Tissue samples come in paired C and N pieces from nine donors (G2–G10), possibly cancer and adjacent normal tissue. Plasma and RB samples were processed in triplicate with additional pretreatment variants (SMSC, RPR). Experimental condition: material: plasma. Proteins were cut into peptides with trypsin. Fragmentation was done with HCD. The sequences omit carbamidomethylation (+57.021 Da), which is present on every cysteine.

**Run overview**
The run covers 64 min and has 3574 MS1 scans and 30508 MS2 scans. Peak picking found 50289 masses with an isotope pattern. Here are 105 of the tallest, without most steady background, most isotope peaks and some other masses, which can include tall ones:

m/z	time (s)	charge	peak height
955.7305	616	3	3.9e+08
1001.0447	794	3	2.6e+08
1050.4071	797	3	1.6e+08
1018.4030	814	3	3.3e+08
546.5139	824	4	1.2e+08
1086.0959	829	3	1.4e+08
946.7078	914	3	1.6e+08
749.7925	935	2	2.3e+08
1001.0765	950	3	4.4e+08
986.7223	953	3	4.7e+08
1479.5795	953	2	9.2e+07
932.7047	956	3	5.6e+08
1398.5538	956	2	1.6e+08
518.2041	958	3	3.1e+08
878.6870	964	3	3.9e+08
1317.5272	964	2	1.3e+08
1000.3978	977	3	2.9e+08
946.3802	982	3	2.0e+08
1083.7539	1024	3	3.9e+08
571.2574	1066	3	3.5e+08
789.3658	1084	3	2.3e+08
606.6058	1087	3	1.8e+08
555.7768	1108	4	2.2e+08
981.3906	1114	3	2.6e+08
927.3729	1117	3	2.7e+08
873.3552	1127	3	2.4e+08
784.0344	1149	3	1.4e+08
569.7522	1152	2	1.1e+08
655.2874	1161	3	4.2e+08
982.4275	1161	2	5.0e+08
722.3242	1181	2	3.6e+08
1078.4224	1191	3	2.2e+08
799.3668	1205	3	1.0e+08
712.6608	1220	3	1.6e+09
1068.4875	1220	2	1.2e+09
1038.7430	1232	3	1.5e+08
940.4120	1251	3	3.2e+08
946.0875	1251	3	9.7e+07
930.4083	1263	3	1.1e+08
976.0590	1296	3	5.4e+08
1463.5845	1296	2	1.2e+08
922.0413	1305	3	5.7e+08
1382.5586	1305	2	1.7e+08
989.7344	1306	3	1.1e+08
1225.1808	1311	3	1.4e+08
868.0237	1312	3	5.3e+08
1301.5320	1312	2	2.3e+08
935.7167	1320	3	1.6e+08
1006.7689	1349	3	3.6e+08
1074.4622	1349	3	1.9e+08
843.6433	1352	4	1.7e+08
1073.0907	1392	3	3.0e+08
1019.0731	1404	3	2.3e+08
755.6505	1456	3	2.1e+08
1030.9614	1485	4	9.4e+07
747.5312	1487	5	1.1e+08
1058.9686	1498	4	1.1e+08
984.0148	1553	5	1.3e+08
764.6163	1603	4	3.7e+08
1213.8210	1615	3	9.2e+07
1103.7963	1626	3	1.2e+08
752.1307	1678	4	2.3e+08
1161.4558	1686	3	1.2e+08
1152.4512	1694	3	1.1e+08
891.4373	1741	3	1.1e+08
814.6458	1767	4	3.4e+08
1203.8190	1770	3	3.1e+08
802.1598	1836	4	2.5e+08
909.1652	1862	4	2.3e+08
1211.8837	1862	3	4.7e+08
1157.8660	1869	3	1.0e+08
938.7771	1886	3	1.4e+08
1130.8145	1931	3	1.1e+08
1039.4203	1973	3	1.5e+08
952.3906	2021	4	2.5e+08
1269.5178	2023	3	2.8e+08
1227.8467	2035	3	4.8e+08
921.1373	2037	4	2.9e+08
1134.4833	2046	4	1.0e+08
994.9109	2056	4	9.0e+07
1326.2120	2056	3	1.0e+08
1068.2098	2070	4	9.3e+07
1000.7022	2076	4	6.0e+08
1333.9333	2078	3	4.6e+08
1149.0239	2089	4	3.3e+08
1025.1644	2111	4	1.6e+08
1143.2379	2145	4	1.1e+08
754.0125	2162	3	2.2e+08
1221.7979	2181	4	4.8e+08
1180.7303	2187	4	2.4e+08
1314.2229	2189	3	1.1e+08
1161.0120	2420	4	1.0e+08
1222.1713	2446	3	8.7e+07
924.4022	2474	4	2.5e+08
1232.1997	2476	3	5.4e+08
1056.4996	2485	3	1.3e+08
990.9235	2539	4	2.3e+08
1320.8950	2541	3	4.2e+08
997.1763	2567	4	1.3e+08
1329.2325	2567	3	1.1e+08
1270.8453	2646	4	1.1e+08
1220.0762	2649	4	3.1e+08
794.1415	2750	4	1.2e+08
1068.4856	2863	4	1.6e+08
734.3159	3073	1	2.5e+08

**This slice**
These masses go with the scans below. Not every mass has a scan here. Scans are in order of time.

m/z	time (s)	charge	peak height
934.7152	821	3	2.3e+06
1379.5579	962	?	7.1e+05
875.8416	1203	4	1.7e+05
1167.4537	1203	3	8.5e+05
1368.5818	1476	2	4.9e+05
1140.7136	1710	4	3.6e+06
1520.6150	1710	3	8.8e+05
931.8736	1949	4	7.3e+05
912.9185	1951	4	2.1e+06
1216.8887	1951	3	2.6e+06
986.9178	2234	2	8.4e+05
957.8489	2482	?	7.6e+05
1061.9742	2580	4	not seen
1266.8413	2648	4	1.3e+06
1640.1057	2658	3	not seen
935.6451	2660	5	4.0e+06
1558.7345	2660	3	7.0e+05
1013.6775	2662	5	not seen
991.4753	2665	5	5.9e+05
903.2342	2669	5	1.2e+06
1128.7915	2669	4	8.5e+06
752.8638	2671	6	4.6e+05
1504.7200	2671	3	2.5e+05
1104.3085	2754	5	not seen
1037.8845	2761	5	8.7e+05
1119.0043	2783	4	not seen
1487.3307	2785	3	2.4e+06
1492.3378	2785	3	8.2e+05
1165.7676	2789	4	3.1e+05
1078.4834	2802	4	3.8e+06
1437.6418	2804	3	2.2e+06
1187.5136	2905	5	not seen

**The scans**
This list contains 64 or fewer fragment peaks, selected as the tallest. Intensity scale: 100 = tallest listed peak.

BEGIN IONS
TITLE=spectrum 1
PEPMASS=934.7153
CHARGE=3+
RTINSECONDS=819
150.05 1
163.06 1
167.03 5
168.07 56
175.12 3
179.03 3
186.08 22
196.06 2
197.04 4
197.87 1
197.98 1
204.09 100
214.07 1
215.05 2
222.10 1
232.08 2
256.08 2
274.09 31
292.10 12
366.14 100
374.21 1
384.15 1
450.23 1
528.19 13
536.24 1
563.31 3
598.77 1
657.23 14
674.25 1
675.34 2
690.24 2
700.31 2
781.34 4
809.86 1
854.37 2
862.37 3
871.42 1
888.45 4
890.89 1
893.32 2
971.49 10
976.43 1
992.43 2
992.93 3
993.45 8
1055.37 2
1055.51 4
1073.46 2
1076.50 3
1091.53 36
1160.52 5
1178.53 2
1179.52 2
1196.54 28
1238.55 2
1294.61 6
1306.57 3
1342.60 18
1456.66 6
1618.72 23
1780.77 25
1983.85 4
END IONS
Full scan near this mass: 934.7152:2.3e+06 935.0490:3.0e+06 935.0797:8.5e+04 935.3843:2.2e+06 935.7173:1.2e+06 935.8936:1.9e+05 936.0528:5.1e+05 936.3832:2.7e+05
Proposed peptides:
#1 N[Glycan:HexNAc4Hex5NeuAc1]VTAEQAR: 0.90
Ions assigned:
| m/z | ion |
|---|---|
| 168.07 | HexNAc-2H2O |
| 175.12 | y1 |
| 186.08 | HexNAc-H2O |
| 204.09 | HexNAc |
| 274.09 | NeuAc-H2O |
| 292.10 | NeuAc |
| 366.14 | HexHexNAc |
| 374.21 | y3 |
| 528.19 | Hex2HexNAc |
| 657.23 | HexHexNAcNeuAc |
| 675.34 | y6 |
| 809.86 | Y4²⁺ |
| 888.45 | Y0 |
| 890.89 | Y5²⁺ |
| 1091.53 | Y1 |
| 1294.61 | Y2 |
| 1456.66 | Y3 |
| 1618.72 | Y4 |
| 1780.77 | Y5 |

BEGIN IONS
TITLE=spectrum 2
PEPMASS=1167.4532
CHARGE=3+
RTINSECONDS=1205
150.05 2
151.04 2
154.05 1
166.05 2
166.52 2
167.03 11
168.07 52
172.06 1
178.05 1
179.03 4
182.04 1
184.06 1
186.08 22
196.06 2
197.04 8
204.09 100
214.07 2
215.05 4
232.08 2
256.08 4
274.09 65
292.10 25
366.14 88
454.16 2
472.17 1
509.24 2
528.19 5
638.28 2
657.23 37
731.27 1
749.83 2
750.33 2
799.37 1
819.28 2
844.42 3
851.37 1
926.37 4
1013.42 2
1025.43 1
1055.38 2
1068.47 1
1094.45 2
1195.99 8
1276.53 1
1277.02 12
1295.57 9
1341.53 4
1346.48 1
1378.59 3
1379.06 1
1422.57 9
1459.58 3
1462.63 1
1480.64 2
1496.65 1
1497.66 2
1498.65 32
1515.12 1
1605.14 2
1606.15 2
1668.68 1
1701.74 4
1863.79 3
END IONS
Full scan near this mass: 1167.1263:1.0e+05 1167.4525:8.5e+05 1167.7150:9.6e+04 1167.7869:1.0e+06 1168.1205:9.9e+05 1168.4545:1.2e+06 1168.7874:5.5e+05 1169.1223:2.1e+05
Proposed peptides:
#1 GVN[Glycan:HexNAc4Hex5NeuAc2]VCQETCTK: 0.90
Ions assigned:
| m/z | ion |
|---|---|
| 168.07 | HexNAc-2H2O |
| 186.08 | HexNAc-H2O |
| 204.09 | HexNAc |
| 274.09 | NeuAc-H2O |
| 292.10 | NeuAc |
| 366.14 | HexHexNAc |
| 509.24 | y4 |
| 528.19 | Hex2HexNAc |
| 638.28 | y5 |
| 657.23 | HexHexNAcNeuAc |
| 749.83 | Y1²⁺ |
| 750.33 | Y1²⁺ isotope |
| 851.37 | Y2²⁺ |
| 926.37 | y7 |
| 1013.42 | Y4²⁺ |
| 1025.43 | y8 |
| 1094.45 | Y5²⁺ |
| 1295.57 | Y0 |
| 1498.65 | Y1 |
| 1701.74 | Y2 |
| 1863.79 | Y3 |

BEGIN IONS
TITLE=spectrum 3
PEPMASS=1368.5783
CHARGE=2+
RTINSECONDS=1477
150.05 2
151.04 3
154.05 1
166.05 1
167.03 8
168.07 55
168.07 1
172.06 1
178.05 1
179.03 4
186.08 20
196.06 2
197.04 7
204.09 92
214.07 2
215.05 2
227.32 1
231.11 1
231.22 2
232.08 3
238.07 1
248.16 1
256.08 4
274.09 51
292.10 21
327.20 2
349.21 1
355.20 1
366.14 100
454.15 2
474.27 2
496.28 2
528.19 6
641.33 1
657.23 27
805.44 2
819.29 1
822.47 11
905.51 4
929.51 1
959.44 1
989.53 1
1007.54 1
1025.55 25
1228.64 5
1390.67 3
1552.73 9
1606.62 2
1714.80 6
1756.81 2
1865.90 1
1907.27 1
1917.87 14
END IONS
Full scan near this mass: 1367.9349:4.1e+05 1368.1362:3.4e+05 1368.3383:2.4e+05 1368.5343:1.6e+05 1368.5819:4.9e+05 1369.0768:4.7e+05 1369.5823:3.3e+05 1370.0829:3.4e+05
Proposed peptides:
#1 VLN[Glycan:HexNAc4Hex5NeuAc1]FTTK: 0.90
Ions assigned:
| m/z | ion |
|---|---|
| 168.07 | HexNAc-2H2O |
| 186.08 | HexNAc-H2O |
| 204.09 | HexNAc |
| 248.16 | y2 |
| 274.09 | NeuAc-H2O |
| 292.10 | NeuAc |
| 327.20 | b3 |
| 349.21 | y3 |
| 366.14 | HexHexNAc |
| 474.27 | b4 |
| 496.28 | y4 |
| 528.19 | Hex2HexNAc |
| 657.23 | HexHexNAcNeuAc |
| 822.47 | Y0 |
| 1025.55 | Y1 |
| 1228.64 | Y2 |
| 1390.67 | Y3 |
| 1552.73 | Y4 |
| 1714.80 | Y5 |

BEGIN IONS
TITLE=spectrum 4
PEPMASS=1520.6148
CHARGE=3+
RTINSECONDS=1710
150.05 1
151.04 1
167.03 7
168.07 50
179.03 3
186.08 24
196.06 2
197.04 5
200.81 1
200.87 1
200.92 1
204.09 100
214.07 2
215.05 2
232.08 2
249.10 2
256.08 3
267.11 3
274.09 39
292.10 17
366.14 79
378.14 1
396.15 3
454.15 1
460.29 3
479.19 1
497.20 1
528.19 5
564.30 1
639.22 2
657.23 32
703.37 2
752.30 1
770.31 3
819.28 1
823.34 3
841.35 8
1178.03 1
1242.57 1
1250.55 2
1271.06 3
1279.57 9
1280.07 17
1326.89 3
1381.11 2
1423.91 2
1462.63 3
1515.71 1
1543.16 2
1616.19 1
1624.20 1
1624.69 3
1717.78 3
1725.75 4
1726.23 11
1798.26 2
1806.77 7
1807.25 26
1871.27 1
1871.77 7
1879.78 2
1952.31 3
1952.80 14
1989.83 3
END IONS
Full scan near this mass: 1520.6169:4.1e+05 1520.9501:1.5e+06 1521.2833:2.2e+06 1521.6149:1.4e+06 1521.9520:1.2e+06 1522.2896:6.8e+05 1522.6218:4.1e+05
Proposed peptides:
#1 EHETCLAPELYNGN[Glycan:HexNAc4Hex5NeuAc2]YSTTQK: 0.90
Ions assigned:
| m/z | ion |
|---|---|
| 168.07 | HexNAc-2H2O |
| 186.08 | HexNAc-H2O |
| 204.09 | HexNAc |
| 249.10 | b2-H2O |
| 267.11 | b2 |
| 274.09 | NeuAc-H2O |
| 292.10 | NeuAc |
| 366.14 | HexHexNAc |
| 378.14 | b3-H2O |
| 396.15 | b3 |
| 479.19 | b4-H2O |
| 497.20 | b4 |
| 528.19 | Hex2HexNAc |
| 564.30 | y5 |
| 639.22 | b5-H2O |
| 657.23 | HexHexNAcNeuAc |
| 752.30 | b6-H2O |
| 770.31 | b6 |
| 823.34 | b7-H2O |
| 841.35 | b7 |
| 1178.03 | Y0²⁺ |
| 1279.57 | Y1²⁺ |
| 1280.07 | Y1²⁺ isotope |
| 1381.11 | Y2²⁺ |
| 1543.16 | Y4²⁺ |
| 1624.20 | Y5²⁺ |
| 1624.69 | Y5²⁺ isotope |

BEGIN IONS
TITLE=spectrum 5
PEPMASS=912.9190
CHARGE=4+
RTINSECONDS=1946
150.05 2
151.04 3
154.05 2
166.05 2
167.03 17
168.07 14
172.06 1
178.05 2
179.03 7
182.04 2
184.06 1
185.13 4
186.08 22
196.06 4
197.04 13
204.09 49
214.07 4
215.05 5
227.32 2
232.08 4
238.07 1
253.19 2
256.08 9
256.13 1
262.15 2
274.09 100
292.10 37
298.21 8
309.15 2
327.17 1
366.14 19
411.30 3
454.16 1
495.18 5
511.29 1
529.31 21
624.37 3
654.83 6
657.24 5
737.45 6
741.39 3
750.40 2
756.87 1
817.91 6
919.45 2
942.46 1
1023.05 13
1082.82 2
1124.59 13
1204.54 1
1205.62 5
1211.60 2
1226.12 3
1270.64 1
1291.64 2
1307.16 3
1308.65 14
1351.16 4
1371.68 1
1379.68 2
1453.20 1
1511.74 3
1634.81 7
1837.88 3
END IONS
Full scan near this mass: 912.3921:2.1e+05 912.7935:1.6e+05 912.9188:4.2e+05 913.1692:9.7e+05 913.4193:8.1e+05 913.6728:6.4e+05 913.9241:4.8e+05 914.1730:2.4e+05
Proposed peptides:
#1 LAILPASAPPATSNPDPAVSR with O-linked sugar of composition HexNAc2Hex2NeuAc3 (+1603.551 Da); the site is not settled: 0.90
Ions assigned:
| m/z | ion |
|---|---|
| 168.07 | HexNAc-2H2O |
| 185.13 | b2 |
| 186.08 | HexNAc-H2O |
| 204.09 | HexNAc |
| 256.13 | internal-PAS |
| 262.15 | y2 |
| 274.09 | NeuAc-H2O |
| 292.10 | NeuAc |
| 298.21 | b3 |
| 327.17 | internal-PASA |
| 366.14 | HexHexNAc |
| 411.30 | b4 |
| 529.31 | y5 |
| 654.83 | y13²⁺ |
| 657.24 | HexHexNAcNeuAc |
| 737.45 | b8 |
| 741.39 | y7 |
| 817.91 | y17²⁺ |
| 942.46 | y9 |
| 1023.05 | Y0²⁺ |
| 1124.59 | Y1²⁺ |
| 1211.60 | y12 |
| 1291.64 | y13-NH3 |
| 1308.65 | y13 |
| 1379.68 | y14 |
| 1634.81 | y17 |

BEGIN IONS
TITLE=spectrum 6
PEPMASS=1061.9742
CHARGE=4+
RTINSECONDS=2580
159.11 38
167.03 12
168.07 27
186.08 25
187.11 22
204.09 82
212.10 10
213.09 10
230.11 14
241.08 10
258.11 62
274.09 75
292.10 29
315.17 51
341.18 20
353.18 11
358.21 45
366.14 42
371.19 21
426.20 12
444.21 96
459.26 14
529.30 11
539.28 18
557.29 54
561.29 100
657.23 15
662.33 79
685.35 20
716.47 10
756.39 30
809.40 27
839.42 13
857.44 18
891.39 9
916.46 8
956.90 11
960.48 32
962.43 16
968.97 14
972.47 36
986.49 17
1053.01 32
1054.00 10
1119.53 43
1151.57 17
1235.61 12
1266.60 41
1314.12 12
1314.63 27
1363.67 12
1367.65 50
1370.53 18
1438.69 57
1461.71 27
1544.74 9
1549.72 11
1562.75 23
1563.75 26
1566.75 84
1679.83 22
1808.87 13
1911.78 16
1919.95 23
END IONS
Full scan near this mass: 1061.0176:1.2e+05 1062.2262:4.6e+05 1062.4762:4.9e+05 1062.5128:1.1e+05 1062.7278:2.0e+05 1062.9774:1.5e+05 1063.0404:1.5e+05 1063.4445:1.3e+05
Proposed peptides: unidentified

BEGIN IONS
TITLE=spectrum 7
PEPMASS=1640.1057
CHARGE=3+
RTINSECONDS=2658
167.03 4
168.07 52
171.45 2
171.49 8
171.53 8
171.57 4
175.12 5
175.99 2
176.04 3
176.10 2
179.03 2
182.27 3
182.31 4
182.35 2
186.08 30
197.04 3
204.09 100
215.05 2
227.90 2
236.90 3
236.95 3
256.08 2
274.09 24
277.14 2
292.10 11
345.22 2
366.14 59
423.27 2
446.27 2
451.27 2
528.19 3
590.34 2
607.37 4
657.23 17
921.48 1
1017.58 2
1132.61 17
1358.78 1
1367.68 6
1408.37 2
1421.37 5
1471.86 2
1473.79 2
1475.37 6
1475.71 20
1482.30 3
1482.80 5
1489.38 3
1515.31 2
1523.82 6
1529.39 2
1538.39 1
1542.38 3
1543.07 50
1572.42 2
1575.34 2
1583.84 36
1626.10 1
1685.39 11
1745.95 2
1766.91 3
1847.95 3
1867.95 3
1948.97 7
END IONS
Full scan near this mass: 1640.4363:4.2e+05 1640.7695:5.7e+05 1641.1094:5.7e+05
Proposed peptides:
#1 LSLHRPALEDLLLGSEAN[Glycan:HexNAc5Hex4NeuAc1]LTCTLTGLR: 0.90
Ions assigned:
| m/z | ion |
|---|---|
| 168.07 | HexNAc-2H2O |
| 175.12 | y1 |
| 186.08 | HexNAc-H2O |
| 204.09 | HexNAc |
| 274.09 | NeuAc-H2O |
| 292.10 | NeuAc |
| 345.22 | y3 |
| 366.14 | HexHexNAc |
| 423.27 | a4 |
| 446.27 | y4 |
| 451.27 | b4 |
| 528.19 | Hex2HexNAc |
| 590.34 | b5-NH3 |
| 607.37 | b5 |
| 657.23 | HexHexNAcNeuAc |
| 921.48 | y8 |
| 1017.58 | b9 |
| 1132.61 | b10 |
| 1358.78 | b12 |
| 1471.86 | b13 |
| 1475.71 | y14-NH3 |
| 1482.30 | Y0²⁺ |
| 1482.80 | Y0²⁺ isotope |
| 1583.84 | Y1²⁺ |
| 1685.39 | Y2²⁺ |

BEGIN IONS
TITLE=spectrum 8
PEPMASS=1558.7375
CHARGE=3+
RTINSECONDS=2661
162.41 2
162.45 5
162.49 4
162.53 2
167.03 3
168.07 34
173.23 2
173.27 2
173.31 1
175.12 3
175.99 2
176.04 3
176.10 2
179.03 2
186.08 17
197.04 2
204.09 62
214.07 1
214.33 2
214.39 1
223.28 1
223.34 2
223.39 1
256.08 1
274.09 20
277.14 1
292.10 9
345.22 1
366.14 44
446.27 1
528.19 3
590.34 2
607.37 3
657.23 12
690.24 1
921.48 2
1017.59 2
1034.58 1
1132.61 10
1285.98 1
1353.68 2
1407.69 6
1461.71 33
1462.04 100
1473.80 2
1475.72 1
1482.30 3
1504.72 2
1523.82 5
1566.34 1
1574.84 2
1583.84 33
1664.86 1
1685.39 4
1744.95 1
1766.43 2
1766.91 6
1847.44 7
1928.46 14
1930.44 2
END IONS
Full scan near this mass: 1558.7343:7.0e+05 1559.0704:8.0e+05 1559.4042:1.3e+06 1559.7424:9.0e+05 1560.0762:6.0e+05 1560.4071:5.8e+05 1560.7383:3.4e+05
Proposed peptides:
#1 LSLHRPALEDLLLGSEAN[Glycan:HexNAc3Hex5NeuAc1]LTCTLTGLR: 0.90
Ions assigned:
| m/z | ion |
|---|---|
| 168.07 | HexNAc-2H2O |
| 175.12 | y1 |
| 186.08 | HexNAc-H2O |
| 204.09 | HexNAc |
| 274.09 | NeuAc-H2O |
| 292.10 | NeuAc |
| 345.22 | y3 |
| 366.14 | HexHexNAc |
| 446.27 | y4 |
| 528.19 | Hex2HexNAc |
| 590.34 | b5-NH3 |
| 607.37 | b5 |
| 657.23 | HexHexNAcNeuAc |
| 921.48 | y8 |
| 1017.59 | b9 |
| 1132.61 | b10 |
| 1285.98 | Y5³⁺ |
| 1475.72 | y14-NH3 |
| 1482.30 | Y0²⁺ |
| 1583.84 | Y1²⁺ |
| 1685.39 | Y2²⁺ |
| 1744.95 | b16 |
| 1847.44 | Y4²⁺ |
| 1928.46 | Y5²⁺ |

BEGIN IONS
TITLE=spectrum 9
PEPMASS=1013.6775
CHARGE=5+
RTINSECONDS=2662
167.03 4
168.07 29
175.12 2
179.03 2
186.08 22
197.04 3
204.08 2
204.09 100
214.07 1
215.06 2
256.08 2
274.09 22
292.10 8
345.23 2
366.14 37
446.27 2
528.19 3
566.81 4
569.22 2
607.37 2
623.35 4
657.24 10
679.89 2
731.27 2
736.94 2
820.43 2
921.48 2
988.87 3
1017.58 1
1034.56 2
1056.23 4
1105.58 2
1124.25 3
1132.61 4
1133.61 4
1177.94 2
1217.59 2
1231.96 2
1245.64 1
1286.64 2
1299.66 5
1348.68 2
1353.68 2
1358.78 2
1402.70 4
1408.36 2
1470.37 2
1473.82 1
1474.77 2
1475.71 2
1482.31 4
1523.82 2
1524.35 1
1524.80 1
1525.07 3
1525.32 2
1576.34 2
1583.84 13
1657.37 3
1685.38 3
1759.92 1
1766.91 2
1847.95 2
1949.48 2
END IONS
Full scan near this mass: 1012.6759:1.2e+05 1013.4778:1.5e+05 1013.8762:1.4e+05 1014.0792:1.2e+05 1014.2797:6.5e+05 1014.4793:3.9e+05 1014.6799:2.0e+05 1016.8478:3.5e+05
Proposed peptides:
#1 LSLHRPALEDLLLGSEANLTCTLTGLR with an N-glycan of about 2101 Da, composition not settled: 0.90
Ions assigned:
| m/z | ion |
|---|---|
| 168.07 | HexNAc-2H2O |
| 175.12 | y1 |
| 186.08 | HexNAc-H2O |
| 204.09 | HexNAc |
| 274.09 | NeuAc-H2O |
| 292.10 | NeuAc |
| 345.23 | y3 |
| 366.14 | HexHexNAc |
| 446.27 | y4 |
| 528.19 | Hex2HexNAc |
| 566.81 | b10²⁺ |
| 607.37 | b5 |
| 623.35 | b11²⁺ |
| 657.24 | HexHexNAcNeuAc |
| 679.89 | b12²⁺ |
| 820.43 | y7 |
| 921.48 | y8 |
| 1017.58 | b9 |
| 1034.56 | y9 |
| 1056.23 | Y1³⁺ |
| 1132.61 | b10 |
| 1133.61 | b10 isotope |
| 1177.94 | Y3³⁺ |
| 1231.96 | Y4³⁺ |
| 1348.68 | y12 |
| 1358.78 | b12 |
| 1475.71 | y14-NH3 |
| 1482.31 | Y0²⁺ |
| 1583.84 | Y1²⁺ |
| 1685.38 | Y2²⁺ |

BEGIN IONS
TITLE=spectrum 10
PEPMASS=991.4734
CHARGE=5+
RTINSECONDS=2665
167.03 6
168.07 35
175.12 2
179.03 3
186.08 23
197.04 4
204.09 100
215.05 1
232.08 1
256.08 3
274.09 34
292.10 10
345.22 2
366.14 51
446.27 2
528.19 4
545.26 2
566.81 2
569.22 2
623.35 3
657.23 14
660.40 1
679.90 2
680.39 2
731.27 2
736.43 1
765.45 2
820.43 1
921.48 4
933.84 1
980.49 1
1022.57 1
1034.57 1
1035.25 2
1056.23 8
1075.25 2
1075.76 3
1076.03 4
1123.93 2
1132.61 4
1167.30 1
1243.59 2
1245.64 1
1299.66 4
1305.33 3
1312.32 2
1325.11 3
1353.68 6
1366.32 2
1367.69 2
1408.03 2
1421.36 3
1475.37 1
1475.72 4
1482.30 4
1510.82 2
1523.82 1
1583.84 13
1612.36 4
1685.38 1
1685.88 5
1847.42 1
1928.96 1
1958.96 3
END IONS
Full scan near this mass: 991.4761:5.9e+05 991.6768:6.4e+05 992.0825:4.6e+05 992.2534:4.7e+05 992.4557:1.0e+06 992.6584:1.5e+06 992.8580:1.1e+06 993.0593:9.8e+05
Proposed peptides:
#1 LSLHRPALEDLLLGSEANLTCTLTGLR plus an N-glycan near 1988 Da; its composition is open, taking the precursor as the M+2 isotope peak: 0.90
Ions assigned:
| m/z | ion |
|---|---|
| 168.07 | HexNAc-2H2O |
| 175.12 | y1 |
| 186.08 | HexNAc-H2O |
| 204.09 | HexNAc |
| 345.22 | y3 |
| 366.14 | HexHexNAc |
| 446.27 | y4 |
| 528.19 | Hex2HexNAc |
| 566.81 | b10²⁺ |
| 623.35 | b11²⁺ |
| 660.40 | y6 |
| 679.90 | b12²⁺ |
| 680.39 | b12²⁺ isotope |
| 736.43 | b13²⁺ |
| 820.43 | y7 |
| 921.48 | y8 |
| 1034.57 | y9 |
| 1056.23 | Y1³⁺ |
| 1123.93 | Y2³⁺ |
| 1132.61 | b10 |
| 1475.72 | y14-NH3 |
| 1482.30 | Y0²⁺ |
| 1583.84 | Y1²⁺ |
| 1685.38 | Y2²⁺ |
| 1685.88 | Y2²⁺ isotope |

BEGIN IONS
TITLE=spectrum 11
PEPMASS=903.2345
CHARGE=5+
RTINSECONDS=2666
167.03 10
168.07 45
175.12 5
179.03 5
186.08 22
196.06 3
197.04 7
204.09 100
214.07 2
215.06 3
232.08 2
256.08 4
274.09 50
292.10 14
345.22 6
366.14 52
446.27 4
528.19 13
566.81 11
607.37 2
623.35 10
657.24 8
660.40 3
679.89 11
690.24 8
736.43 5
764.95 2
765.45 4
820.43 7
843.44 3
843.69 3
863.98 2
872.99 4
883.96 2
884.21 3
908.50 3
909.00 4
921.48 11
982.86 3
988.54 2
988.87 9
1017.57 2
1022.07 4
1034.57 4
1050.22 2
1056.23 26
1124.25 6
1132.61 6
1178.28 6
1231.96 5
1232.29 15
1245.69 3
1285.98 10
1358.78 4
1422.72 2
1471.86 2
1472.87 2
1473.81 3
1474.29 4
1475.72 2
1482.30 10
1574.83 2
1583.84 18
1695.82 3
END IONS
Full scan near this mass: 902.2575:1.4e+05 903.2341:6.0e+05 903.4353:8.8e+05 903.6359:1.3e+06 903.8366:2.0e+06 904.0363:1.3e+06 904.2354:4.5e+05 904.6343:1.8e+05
Proposed peptides:
#1 LSLHRPALEDLLLGSEAN[Glycan:HexNAc3Hex4NeuAc1]LTCTLTGLR: 0.90
Ions assigned:
| m/z | ion |
|---|---|
| 168.07 | HexNAc-2H2O |
| 175.12 | y1 |
| 186.08 | HexNAc-H2O |
| 204.09 | HexNAc |
| 274.09 | NeuAc-H2O |
| 292.10 | NeuAc |
| 345.22 | y3 |
| 366.14 | HexHexNAc |
| 446.27 | y4 |
| 528.19 | Hex2HexNAc |
| 566.81 | b10²⁺ |
| 607.37 | b5 |
| 623.35 | b11²⁺ |
| 657.24 | HexHexNAcNeuAc |
| 660.40 | y6 |
| 679.89 | b12²⁺ |
| 736.43 | b13²⁺ |
| 764.95 | b14²⁺ |
| 765.45 | b14²⁺ isotope |
| 820.43 | y7 |
| 863.98 | b16-H2O²⁺ |
| 872.99 | b16²⁺ |
| 908.50 | b17²⁺ |
| 909.00 | b17²⁺ isotope |
| 921.48 | y8 |
| 988.54 | Y0³⁺ |
| 1022.07 | b19²⁺ |
| 1034.57 | y9 |
| 1056.23 | Y1³⁺ |
| 1132.61 | b10 |
| 1231.96 | Y4³⁺ |
| 1232.29 | Y4³⁺ isotope |
| 1245.69 | b11 |
| 1285.98 | Y5³⁺ |
| 1358.78 | b12 |
| 1471.86 | b13 |
| 1472.87 | b13 isotope |
| 1475.72 | y14-NH3 |
| 1482.30 | Y0²⁺ |
| 1583.84 | Y1²⁺ |

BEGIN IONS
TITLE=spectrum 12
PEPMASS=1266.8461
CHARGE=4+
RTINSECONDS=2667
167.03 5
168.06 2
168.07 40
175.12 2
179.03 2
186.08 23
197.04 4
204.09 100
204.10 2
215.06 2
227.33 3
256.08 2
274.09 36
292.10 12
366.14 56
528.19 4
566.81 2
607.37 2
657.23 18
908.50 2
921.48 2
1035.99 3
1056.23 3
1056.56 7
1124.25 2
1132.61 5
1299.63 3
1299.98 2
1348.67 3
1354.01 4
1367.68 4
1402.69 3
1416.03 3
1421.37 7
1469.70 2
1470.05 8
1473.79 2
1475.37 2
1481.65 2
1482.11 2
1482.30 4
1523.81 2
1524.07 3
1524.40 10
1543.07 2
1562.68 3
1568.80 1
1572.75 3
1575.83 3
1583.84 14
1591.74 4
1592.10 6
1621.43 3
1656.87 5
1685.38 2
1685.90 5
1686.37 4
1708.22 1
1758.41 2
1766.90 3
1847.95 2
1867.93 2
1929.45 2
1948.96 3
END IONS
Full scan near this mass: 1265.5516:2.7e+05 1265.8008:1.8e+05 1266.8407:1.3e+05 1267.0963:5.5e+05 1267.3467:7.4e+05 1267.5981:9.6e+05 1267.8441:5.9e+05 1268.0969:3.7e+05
Proposed peptides:
#1 LSLHRPALEDLLLGSEAN[Glycan:HexNAc5Hex4Fuc1NeuAc1]LTCTLTGLR: 0.90
Ions assigned:
| m/z | ion |
|---|---|
| 168.07 | HexNAc-2H2O |
| 175.12 | y1 |
| 186.08 | HexNAc-H2O |
| 204.09 | HexNAc |
| 274.09 | NeuAc-H2O |
| 292.10 | NeuAc |
| 366.14 | HexHexNAc |
| 528.19 | Hex2HexNAc |
| 566.81 | b10²⁺ |
| 607.37 | b5 |
| 657.23 | HexHexNAcNeuAc |
| 908.50 | b17²⁺ |
| 921.48 | y8 |
| 1056.23 | Y1³⁺ |
| 1056.56 | Y1³⁺ isotope |
| 1132.61 | b10 |
| 1482.30 | Y0²⁺ |
| 1583.84 | Y1²⁺ |
| 1656.87 | Y1+Fuc²⁺ |
| 1685.38 | Y2²⁺ |
| 1685.90 | Y2²⁺ isotope |
| 1758.41 | Y2+Fuc²⁺ |

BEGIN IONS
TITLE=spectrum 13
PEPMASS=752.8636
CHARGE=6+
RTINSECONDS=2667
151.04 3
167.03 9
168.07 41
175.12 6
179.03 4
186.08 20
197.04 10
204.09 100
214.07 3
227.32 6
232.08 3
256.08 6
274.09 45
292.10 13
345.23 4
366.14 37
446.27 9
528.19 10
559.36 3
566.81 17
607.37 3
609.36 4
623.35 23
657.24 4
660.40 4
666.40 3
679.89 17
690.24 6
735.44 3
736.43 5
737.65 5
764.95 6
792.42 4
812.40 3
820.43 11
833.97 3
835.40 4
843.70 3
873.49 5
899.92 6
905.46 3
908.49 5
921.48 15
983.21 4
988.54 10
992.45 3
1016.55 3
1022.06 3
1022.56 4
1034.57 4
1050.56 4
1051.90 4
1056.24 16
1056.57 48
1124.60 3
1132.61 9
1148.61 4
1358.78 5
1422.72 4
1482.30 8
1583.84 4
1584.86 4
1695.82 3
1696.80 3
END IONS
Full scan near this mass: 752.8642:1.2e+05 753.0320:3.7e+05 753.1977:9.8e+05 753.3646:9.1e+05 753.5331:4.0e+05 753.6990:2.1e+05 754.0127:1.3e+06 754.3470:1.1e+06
Proposed peptides:
#1 LSLHRPALEDLLLGSEAN[Glycan:HexNAc3Hex4NeuAc1]LTCTLTGLR: 0.90
Ions assigned:
| m/z | ion |
|---|---|
| 168.07 | HexNAc-2H2O |
| 175.12 | y1 |
| 186.08 | HexNAc-H2O |
| 204.09 | HexNAc |
| 274.09 | NeuAc-H2O |
| 292.10 | NeuAc |
| 345.23 | y3 |
| 366.14 | HexHexNAc |
| 446.27 | y4 |
| 528.19 | Hex2HexNAc |
| 559.36 | y5 |
| 566.81 | b10²⁺ |
| 607.37 | b5 |
| 623.35 | b11²⁺ |
| 657.24 | HexHexNAcNeuAc |
| 660.40 | y6 |
| 679.89 | b12²⁺ |
| 736.43 | b13²⁺ |
| 764.95 | b14²⁺ |
| 792.42 | Y1⁴⁺ |
| 820.43 | y7 |
| 908.49 | b17²⁺ |
| 921.48 | y8 |
| 988.54 | Y0³⁺ |
| 1016.55 | y9-H2O |
| 1022.06 | b19²⁺ |
| 1022.56 | b19²⁺ isotope |
| 1034.57 | y9 |
| 1056.24 | Y1³⁺ |
| 1056.57 | Y1³⁺ isotope |
| 1132.61 | b10 |
| 1148.61 | y10 |
| 1358.78 | b12 |
| 1482.30 | Y0²⁺ |
| 1583.84 | Y1²⁺ |

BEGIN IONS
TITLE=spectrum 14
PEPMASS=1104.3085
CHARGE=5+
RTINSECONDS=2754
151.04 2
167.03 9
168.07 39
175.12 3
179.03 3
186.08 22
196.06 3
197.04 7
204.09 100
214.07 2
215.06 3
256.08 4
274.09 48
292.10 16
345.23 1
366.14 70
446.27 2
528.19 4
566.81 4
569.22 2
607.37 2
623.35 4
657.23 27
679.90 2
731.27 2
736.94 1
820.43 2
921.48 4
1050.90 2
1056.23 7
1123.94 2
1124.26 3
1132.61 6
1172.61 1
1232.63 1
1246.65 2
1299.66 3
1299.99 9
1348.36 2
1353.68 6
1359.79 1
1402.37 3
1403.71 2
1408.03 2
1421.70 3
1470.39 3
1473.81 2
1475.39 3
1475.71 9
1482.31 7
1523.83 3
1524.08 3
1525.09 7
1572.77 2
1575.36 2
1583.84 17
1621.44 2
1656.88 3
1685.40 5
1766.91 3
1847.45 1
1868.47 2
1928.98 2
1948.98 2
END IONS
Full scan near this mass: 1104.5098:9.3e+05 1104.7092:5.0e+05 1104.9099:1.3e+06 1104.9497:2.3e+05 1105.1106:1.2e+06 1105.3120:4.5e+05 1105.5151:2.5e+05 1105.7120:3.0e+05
Proposed peptides:
#1 LSLHRPALEDLLLGSEAN[Glycan:HexNAc5Hex5Fuc1NeuAc2]LTCTLTGLR: 0.90
Ions assigned:
| m/z | ion |
|---|---|
| 168.07 | HexNAc-2H2O |
| 175.12 | y1 |
| 186.08 | HexNAc-H2O |
| 204.09 | HexNAc |
| 274.09 | NeuAc-H2O |
| 292.10 | NeuAc |
| 345.23 | y3 |
| 366.14 | HexHexNAc |
| 446.27 | y4 |
| 528.19 | Hex2HexNAc |
| 566.81 | b10²⁺ |
| 607.37 | b5 |
| 623.35 | b11²⁺ |
| 657.23 | HexHexNAcNeuAc |
| 679.90 | b12²⁺ |
| 820.43 | y7 |
| 921.48 | y8 |
| 1056.23 | Y1³⁺ |
| 1132.61 | b10 |
| 1172.61 | Y2+Fuc³⁺ |
| 1475.71 | y14-NH3 |
| 1482.31 | Y0²⁺ |
| 1583.84 | Y1²⁺ |
| 1656.88 | Y1+Fuc²⁺ |
| 1685.40 | Y2²⁺ |
| 1847.45 | Y4²⁺ |

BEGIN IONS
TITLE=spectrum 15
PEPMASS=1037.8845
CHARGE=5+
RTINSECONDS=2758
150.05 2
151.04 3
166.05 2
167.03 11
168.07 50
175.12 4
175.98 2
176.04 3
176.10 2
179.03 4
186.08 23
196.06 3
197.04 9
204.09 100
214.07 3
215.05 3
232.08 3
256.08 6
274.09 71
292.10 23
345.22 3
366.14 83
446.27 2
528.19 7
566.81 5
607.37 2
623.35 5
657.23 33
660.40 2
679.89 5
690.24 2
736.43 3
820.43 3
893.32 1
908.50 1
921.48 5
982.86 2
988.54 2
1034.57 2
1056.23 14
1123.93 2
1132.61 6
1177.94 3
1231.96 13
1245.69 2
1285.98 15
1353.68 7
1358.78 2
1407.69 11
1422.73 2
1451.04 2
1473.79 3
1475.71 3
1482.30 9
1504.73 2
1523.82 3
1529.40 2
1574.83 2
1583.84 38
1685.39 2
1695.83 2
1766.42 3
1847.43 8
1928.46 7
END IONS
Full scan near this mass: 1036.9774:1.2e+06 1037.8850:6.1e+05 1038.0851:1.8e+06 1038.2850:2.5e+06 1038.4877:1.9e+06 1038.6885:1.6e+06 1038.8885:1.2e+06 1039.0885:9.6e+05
Proposed peptides:
#1 LSLHRPALEDLLLGSEANLTCTLTGLR carrying about 2222 Da of N-glycan of unsettled composition: 0.90
Ions assigned:
| m/z | ion |
|---|---|
| 168.07 | HexNAc-2H2O |
| 175.12 | y1 |
| 186.08 | HexNAc-H2O |
| 204.09 | HexNAc |
| 274.09 | NeuAc-H2O |
| 292.10 | NeuAc |
| 345.22 | y3 |
| 366.14 | HexHexNAc |
| 446.27 | y4 |
| 528.19 | Hex2HexNAc |
| 566.81 | b10²⁺ |
| 607.37 | b5 |
| 623.35 | b11²⁺ |
| 657.23 | HexHexNAcNeuAc |
| 660.40 | y6 |
| 679.89 | b12²⁺ |
| 736.43 | b13²⁺ |
| 820.43 | y7 |
| 908.50 | b17²⁺ |
| 921.48 | y8 |
| 988.54 | Y0³⁺ |
| 1034.57 | y9 |
| 1056.23 | Y1³⁺ |
| 1123.93 | Y2³⁺ |
| 1132.61 | b10 |
| 1177.94 | Y3³⁺ |
| 1231.96 | Y4³⁺ |
| 1245.69 | b11 |
| 1285.98 | Y5³⁺ |
| 1358.78 | b12 |
| 1475.71 | y14-NH3 |
| 1482.30 | Y0²⁺ |
| 1583.84 | Y1²⁺ |
| 1685.39 | Y2²⁺ |
| 1766.42 | Y3²⁺ |
| 1847.43 | Y4²⁺ |
| 1928.46 | Y5²⁺ |

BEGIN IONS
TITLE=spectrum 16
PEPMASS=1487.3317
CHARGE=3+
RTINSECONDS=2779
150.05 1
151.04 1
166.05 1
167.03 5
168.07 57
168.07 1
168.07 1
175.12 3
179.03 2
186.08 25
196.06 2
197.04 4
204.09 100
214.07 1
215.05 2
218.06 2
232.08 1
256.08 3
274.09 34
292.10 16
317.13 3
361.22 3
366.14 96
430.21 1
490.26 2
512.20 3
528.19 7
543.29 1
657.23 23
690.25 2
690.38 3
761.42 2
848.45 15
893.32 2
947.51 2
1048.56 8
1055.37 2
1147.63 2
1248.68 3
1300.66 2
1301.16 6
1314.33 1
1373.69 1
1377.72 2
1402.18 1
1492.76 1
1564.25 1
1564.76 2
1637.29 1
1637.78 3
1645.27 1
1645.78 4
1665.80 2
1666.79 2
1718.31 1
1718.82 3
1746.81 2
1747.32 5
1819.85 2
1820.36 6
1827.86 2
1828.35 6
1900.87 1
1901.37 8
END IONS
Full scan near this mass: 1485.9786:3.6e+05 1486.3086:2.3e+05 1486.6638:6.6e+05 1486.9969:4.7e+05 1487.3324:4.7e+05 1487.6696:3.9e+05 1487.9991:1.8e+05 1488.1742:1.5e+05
Proposed peptides:
#1 GCVLLSYLNETVTVSASLESVR plus an N-glycan near 2061 Da; its composition is open, taking the precursor as the M+2 isotope peak: 0.90
Ions assigned:
| m/z | ion |
|---|---|
| 168.07 | HexNAc-2H2O |
| 175.12 | y1 |
| 186.08 | HexNAc-H2O |
| 204.09 | HexNAc |
| 218.06 | b2 |
| 317.13 | b3 |
| 361.22 | y3 |
| 366.14 | HexHexNAc |
| 430.21 | b4 |
| 490.26 | y4 |
| 512.20 | HexHexNAcFuc |
| 528.19 | Hex2HexNAc |
| 543.29 | b5 |
| 690.38 | y6 |
| 761.42 | y7 |
| 848.45 | y8 |
| 947.51 | y9 |
| 1048.56 | y10 |
| 1147.63 | y11 |
| 1248.68 | y12 |
| 1300.66 | Y1²⁺ |
| 1373.69 | Y1+Fuc²⁺ |
| 1377.72 | y13 |
| 1564.25 | Y4²⁺ |
| 1564.76 | Y4²⁺ isotope |
| 1645.27 | Y5²⁺ |
| 1645.78 | Y5²⁺ isotope |

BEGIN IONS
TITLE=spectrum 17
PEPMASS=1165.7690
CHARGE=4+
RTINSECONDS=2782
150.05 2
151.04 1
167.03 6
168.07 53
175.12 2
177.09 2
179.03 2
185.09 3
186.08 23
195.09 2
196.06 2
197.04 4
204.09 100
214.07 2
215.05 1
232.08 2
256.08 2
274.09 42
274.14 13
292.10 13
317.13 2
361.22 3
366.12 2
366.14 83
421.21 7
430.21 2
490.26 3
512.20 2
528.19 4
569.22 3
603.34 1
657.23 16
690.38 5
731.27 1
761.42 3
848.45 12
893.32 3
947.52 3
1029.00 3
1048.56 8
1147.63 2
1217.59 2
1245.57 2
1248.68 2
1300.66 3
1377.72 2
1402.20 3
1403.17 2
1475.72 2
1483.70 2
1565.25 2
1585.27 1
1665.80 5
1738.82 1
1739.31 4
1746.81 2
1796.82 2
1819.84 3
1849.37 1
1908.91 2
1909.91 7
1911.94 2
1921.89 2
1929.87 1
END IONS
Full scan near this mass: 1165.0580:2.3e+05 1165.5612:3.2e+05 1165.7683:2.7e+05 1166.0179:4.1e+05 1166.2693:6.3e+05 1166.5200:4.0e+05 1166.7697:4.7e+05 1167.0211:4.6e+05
Proposed peptides:
#1 GCVLLSYLN[Glycan:HexNAc5Hex5Fuc1NeuAc1]ETVTVSASLESVR: 0.90
Ions assigned:
| m/z | ion |
|---|---|
| 168.07 | HexNAc-2H2O |
| 175.12 | y1 |
| 186.08 | HexNAc-H2O |
| 204.09 | HexNAc |
| 274.09 | NeuAc-H2O |
| 292.10 | NeuAc |
| 317.13 | b3 |
| 361.22 | y3 |
| 366.14 | HexHexNAc |
| 430.21 | b4 |
| 490.26 | y4 |
| 512.20 | HexHexNAcFuc |
| 528.19 | Hex2HexNAc |
| 603.34 | y5 |
| 657.23 | HexHexNAcNeuAc |
| 690.38 | y6 |
| 761.42 | y7 |
| 848.45 | y8 |
| 947.52 | y9 |
| 1048.56 | y10 |
| 1147.63 | y11 |
| 1248.68 | y12 |
| 1300.66 | Y1²⁺ |
| 1377.72 | y13 |
| 1402.20 | Y2²⁺ |

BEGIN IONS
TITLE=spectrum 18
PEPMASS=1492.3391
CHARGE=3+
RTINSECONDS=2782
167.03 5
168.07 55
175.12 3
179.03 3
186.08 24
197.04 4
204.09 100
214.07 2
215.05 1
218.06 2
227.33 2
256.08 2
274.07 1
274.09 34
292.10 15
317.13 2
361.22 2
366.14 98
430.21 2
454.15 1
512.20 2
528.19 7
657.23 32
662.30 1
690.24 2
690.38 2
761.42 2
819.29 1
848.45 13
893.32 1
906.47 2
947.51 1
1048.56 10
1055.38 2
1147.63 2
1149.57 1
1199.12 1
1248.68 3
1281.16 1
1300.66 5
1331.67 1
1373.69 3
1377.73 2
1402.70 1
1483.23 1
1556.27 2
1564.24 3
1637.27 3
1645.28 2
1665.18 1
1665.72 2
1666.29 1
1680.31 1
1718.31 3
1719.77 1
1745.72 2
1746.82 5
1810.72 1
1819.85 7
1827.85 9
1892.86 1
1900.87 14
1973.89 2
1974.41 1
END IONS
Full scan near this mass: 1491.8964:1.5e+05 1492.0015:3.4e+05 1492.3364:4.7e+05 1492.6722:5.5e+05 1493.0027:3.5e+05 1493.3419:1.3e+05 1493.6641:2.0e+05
Proposed peptides:
#1 GCVLLSYLNETVTVSASLESVR, glycosylated (about 2077 Da of glycan, composition uncertain), taking the precursor as the M+1 isotope peak: 0.90
Ions assigned:
| m/z | ion |
|---|---|
| 168.07 | HexNAc-2H2O |
| 175.12 | y1 |
| 186.08 | HexNAc-H2O |
| 204.09 | HexNAc |
| 218.06 | b2 |
| 317.13 | b3 |
| 361.22 | y3 |
| 366.14 | HexHexNAc |
| 430.21 | b4 |
| 512.20 | HexHexNAcFuc |
| 528.19 | Hex2HexNAc |
| 690.38 | y6 |
| 761.42 | y7 |
| 848.45 | y8 |
| 906.47 | b8 |
| 947.51 | y9 |
| 1048.56 | y10 |
| 1147.63 | y11 |
| 1149.57 | b10 |
| 1199.12 | Y0²⁺ |
| 1248.68 | y12 |
| 1300.66 | Y1²⁺ |
| 1331.67 | b12-H2O |
| 1373.69 | Y1+Fuc²⁺ |
| 1377.73 | y13 |
| 1483.23 | Y3²⁺ |
| 1564.24 | Y4²⁺ |
| 1645.28 | Y5²⁺ |

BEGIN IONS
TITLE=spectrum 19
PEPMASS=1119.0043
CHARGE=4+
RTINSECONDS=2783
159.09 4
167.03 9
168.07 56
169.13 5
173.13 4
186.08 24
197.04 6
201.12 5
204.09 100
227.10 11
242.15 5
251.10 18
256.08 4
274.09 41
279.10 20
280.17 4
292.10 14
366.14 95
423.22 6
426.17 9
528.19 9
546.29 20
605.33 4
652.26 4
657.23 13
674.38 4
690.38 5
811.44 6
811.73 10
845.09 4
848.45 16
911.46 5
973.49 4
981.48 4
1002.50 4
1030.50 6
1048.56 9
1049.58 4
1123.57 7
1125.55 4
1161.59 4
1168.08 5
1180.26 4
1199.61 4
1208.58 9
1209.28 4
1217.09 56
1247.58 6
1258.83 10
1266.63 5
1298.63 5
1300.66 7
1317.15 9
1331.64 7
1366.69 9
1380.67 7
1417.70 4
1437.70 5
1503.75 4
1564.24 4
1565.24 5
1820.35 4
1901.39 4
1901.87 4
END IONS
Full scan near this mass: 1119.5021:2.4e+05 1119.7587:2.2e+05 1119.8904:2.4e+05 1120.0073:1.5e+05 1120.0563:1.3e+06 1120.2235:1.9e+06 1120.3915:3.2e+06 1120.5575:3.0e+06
Proposed peptides: no reliable match

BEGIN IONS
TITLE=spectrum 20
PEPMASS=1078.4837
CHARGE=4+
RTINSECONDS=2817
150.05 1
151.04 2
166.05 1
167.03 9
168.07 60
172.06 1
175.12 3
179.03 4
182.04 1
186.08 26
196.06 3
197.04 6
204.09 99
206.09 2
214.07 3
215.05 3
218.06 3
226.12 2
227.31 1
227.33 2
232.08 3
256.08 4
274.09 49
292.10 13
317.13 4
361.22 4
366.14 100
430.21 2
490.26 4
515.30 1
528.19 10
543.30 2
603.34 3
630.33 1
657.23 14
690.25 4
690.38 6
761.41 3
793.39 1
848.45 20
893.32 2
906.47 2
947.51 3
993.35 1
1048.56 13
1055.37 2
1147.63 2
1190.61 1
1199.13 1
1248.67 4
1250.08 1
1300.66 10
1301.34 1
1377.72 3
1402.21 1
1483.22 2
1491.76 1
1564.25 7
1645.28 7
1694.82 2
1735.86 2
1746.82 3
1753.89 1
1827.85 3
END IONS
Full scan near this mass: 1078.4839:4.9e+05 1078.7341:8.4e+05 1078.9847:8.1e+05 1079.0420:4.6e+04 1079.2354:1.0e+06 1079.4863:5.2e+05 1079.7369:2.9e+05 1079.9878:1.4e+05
Proposed peptides:
#1 GCVLLSYLN[Glycan:HexNAc4Hex5NeuAc1]ETVTVSASLESVR: 0.90
Ions assigned:
| m/z | ion |
|---|---|
| 168.07 | HexNAc-2H2O |
| 175.12 | y1 |
| 186.08 | HexNAc-H2O |
| 204.09 | HexNAc |
| 218.06 | b2 |
| 274.09 | NeuAc-H2O |
| 292.10 | NeuAc |
| 317.13 | b3 |
| 361.22 | y3 |
| 366.14 | HexHexNAc |
| 430.21 | b4 |
| 490.26 | y4 |
| 515.30 | a5 |
| 528.19 | Hex2HexNAc |
| 543.30 | b5 |
| 603.34 | y5 |
| 630.33 | b6 |
| 657.23 | HexHexNAcNeuAc |
| 690.38 | y6 |
| 761.41 | y7 |
| 793.39 | b7 |
| 848.45 | y8 |
| 906.47 | b8 |
| 947.51 | y9 |
| 1048.56 | y10 |
| 1147.63 | y11 |
| 1199.13 | Y0²⁺ |
| 1248.67 | y12 |
| 1300.66 | Y1²⁺ |
| 1377.72 | y13 |
| 1402.21 | Y2²⁺ |
| 1483.22 | Y3²⁺ |
| 1491.76 | y14 |
| 1564.25 | Y4²⁺ |
| 1645.28 | Y5²⁺ |

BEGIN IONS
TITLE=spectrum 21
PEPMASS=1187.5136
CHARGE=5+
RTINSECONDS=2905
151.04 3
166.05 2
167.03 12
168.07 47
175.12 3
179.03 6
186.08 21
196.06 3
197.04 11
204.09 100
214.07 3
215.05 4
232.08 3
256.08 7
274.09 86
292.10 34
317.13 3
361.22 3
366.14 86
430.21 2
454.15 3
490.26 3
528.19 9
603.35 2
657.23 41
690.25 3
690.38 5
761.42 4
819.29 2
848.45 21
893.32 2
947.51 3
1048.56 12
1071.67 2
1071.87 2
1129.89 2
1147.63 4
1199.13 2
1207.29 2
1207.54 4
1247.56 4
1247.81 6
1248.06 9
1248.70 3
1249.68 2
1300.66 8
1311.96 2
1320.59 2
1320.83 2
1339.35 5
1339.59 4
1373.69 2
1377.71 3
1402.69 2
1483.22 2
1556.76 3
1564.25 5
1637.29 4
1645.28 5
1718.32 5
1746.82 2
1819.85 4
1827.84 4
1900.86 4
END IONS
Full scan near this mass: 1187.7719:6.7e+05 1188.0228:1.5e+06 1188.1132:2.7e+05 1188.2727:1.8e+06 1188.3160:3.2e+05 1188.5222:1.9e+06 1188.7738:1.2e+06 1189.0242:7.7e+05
Proposed peptides:
#1 GCVLLSYLNETVTVSASLESVR, glycosylated (about 3535 Da of glycan, composition uncertain), taking the precursor as the M+1 isotope peak: 0.90
Ions assigned:
| m/z | ion |
|---|---|
| 168.07 | HexNAc-2H2O |
| 175.12 | y1 |
| 186.08 | HexNAc-H2O |
| 204.09 | HexNAc |
| 274.09 | NeuAc-H2O |
| 292.10 | NeuAc |
| 317.13 | b3 |
| 361.22 | y3 |
| 366.14 | HexHexNAc |
| 430.21 | b4 |
| 490.26 | y4 |
| 528.19 | Hex2HexNAc |
| 603.35 | y5 |
| 657.23 | HexHexNAcNeuAc |
| 690.38 | y6 |
| 761.42 | y7 |
| 848.45 | y8 |
| 947.51 | y9 |
| 1048.56 | y10 |
| 1147.63 | y11 |
| 1199.13 | Y0²⁺ |
| 1300.66 | Y1²⁺ |
| 1373.69 | Y1+Fuc²⁺ |
| 1377.71 | y13 |
| 1483.22 | Y3²⁺ |
| 1564.25 | Y4²⁺ |
| 1645.28 | Y5²⁺ |

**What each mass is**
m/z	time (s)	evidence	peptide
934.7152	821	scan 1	N[Glycan:HexNAc4Hex5NeuAc1]VTAEQAR
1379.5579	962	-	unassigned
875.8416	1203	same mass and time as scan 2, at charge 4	GVN[Glycan:HexNAc4Hex5NeuAc2]VCQETCTK
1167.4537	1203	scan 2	GVN[Glycan:HexNAc4Hex5NeuAc2]VCQETCTK
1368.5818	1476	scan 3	VLN[Glycan:HexNAc4Hex5NeuAc1]FTTK
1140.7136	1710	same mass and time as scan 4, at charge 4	EHETCLAPELYNGN[Glycan:HexNAc4Hex5NeuAc2]YSTTQK
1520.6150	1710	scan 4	EHETCLAPELYNGN[Glycan:HexNAc4Hex5NeuAc2]YSTTQK
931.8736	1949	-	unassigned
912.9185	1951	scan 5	LAILPASAPPATSNPDPAVSR + O-linked sugar of composition HexNAc2Hex2NeuAc3 (+1603.551 Da) (site open)
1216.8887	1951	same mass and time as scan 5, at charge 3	LAILPASAPPATSNPDPAVSR, carrying O-linked sugar of composition HexNAc2Hex2NeuAc3 (+1603.551 Da) at an undetermined site
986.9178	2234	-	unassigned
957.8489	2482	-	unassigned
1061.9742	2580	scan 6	unassigned
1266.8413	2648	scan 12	LSLHRPALEDLLLGSEAN[Glycan:HexNAc5Hex4Fuc1NeuAc1]LTCTLTGLR
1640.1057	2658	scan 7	LSLHRPALEDLLLGSEAN[Glycan:HexNAc5Hex4NeuAc1]LTCTLTGLR
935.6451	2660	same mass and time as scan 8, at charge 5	LSLHRPALEDLLLGSEAN[Glycan:HexNAc3Hex5NeuAc1]LTCTLTGLR
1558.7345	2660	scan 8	LSLHRPALEDLLLGSEAN[Glycan:HexNAc3Hex5NeuAc1]LTCTLTGLR
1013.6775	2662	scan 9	LSLHRPALEDLLLGSEANLTCTLTGLR carrying about 2101 Da of N-glycan of unsettled composition
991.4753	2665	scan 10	LSLHRPALEDLLLGSEANLTCTLTGLR plus an N-glycan near 1988 Da; its composition is open, taking the precursor as the M+2 isotope peak
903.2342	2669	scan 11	LSLHRPALEDLLLGSEAN[Glycan:HexNAc3Hex4NeuAc1]LTCTLTGLR
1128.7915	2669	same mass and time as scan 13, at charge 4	LSLHRPALEDLLLGSEAN[Glycan:HexNAc3Hex4NeuAc1]LTCTLTGLR
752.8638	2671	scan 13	LSLHRPALEDLLLGSEAN[Glycan:HexNAc3Hex4NeuAc1]LTCTLTGLR
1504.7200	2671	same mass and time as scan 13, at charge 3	LSLHRPALEDLLLGSEAN[Glycan:HexNAc3Hex4NeuAc1]LTCTLTGLR
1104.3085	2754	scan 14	LSLHRPALEDLLLGSEAN[Glycan:HexNAc5Hex5Fuc1NeuAc2]LTCTLTGLR
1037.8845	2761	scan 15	LSLHRPALEDLLLGSEANLTCTLTGLR, glycosylated (about 2222 Da of glycan, composition uncertain)
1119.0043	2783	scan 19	unassigned
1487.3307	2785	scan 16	GCVLLSYLNETVTVSASLESVR with an N-glycan of about 2061 Da, composition not settled, taking the precursor as the M+2 isotope peak
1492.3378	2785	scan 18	GCVLLSYLNETVTVSASLESVR plus an N-glycan near 2077 Da; its composition is open, taking the precursor as the M+1 isotope peak
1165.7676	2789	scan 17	GCVLLSYLN[Glycan:HexNAc5Hex5Fuc1NeuAc1]ETVTVSASLESVR
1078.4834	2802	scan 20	GCVLLSYLN[Glycan:HexNAc4Hex5NeuAc1]ETVTVSASLESVR
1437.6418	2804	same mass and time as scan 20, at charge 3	GCVLLSYLN[Glycan:HexNAc4Hex5NeuAc1]ETVTVSASLESVR
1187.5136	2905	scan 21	GCVLLSYLNETVTVSASLESVR carrying about 3535 Da of N-glycan of unsettled composition, taking the precursor as the M+1 isotope peak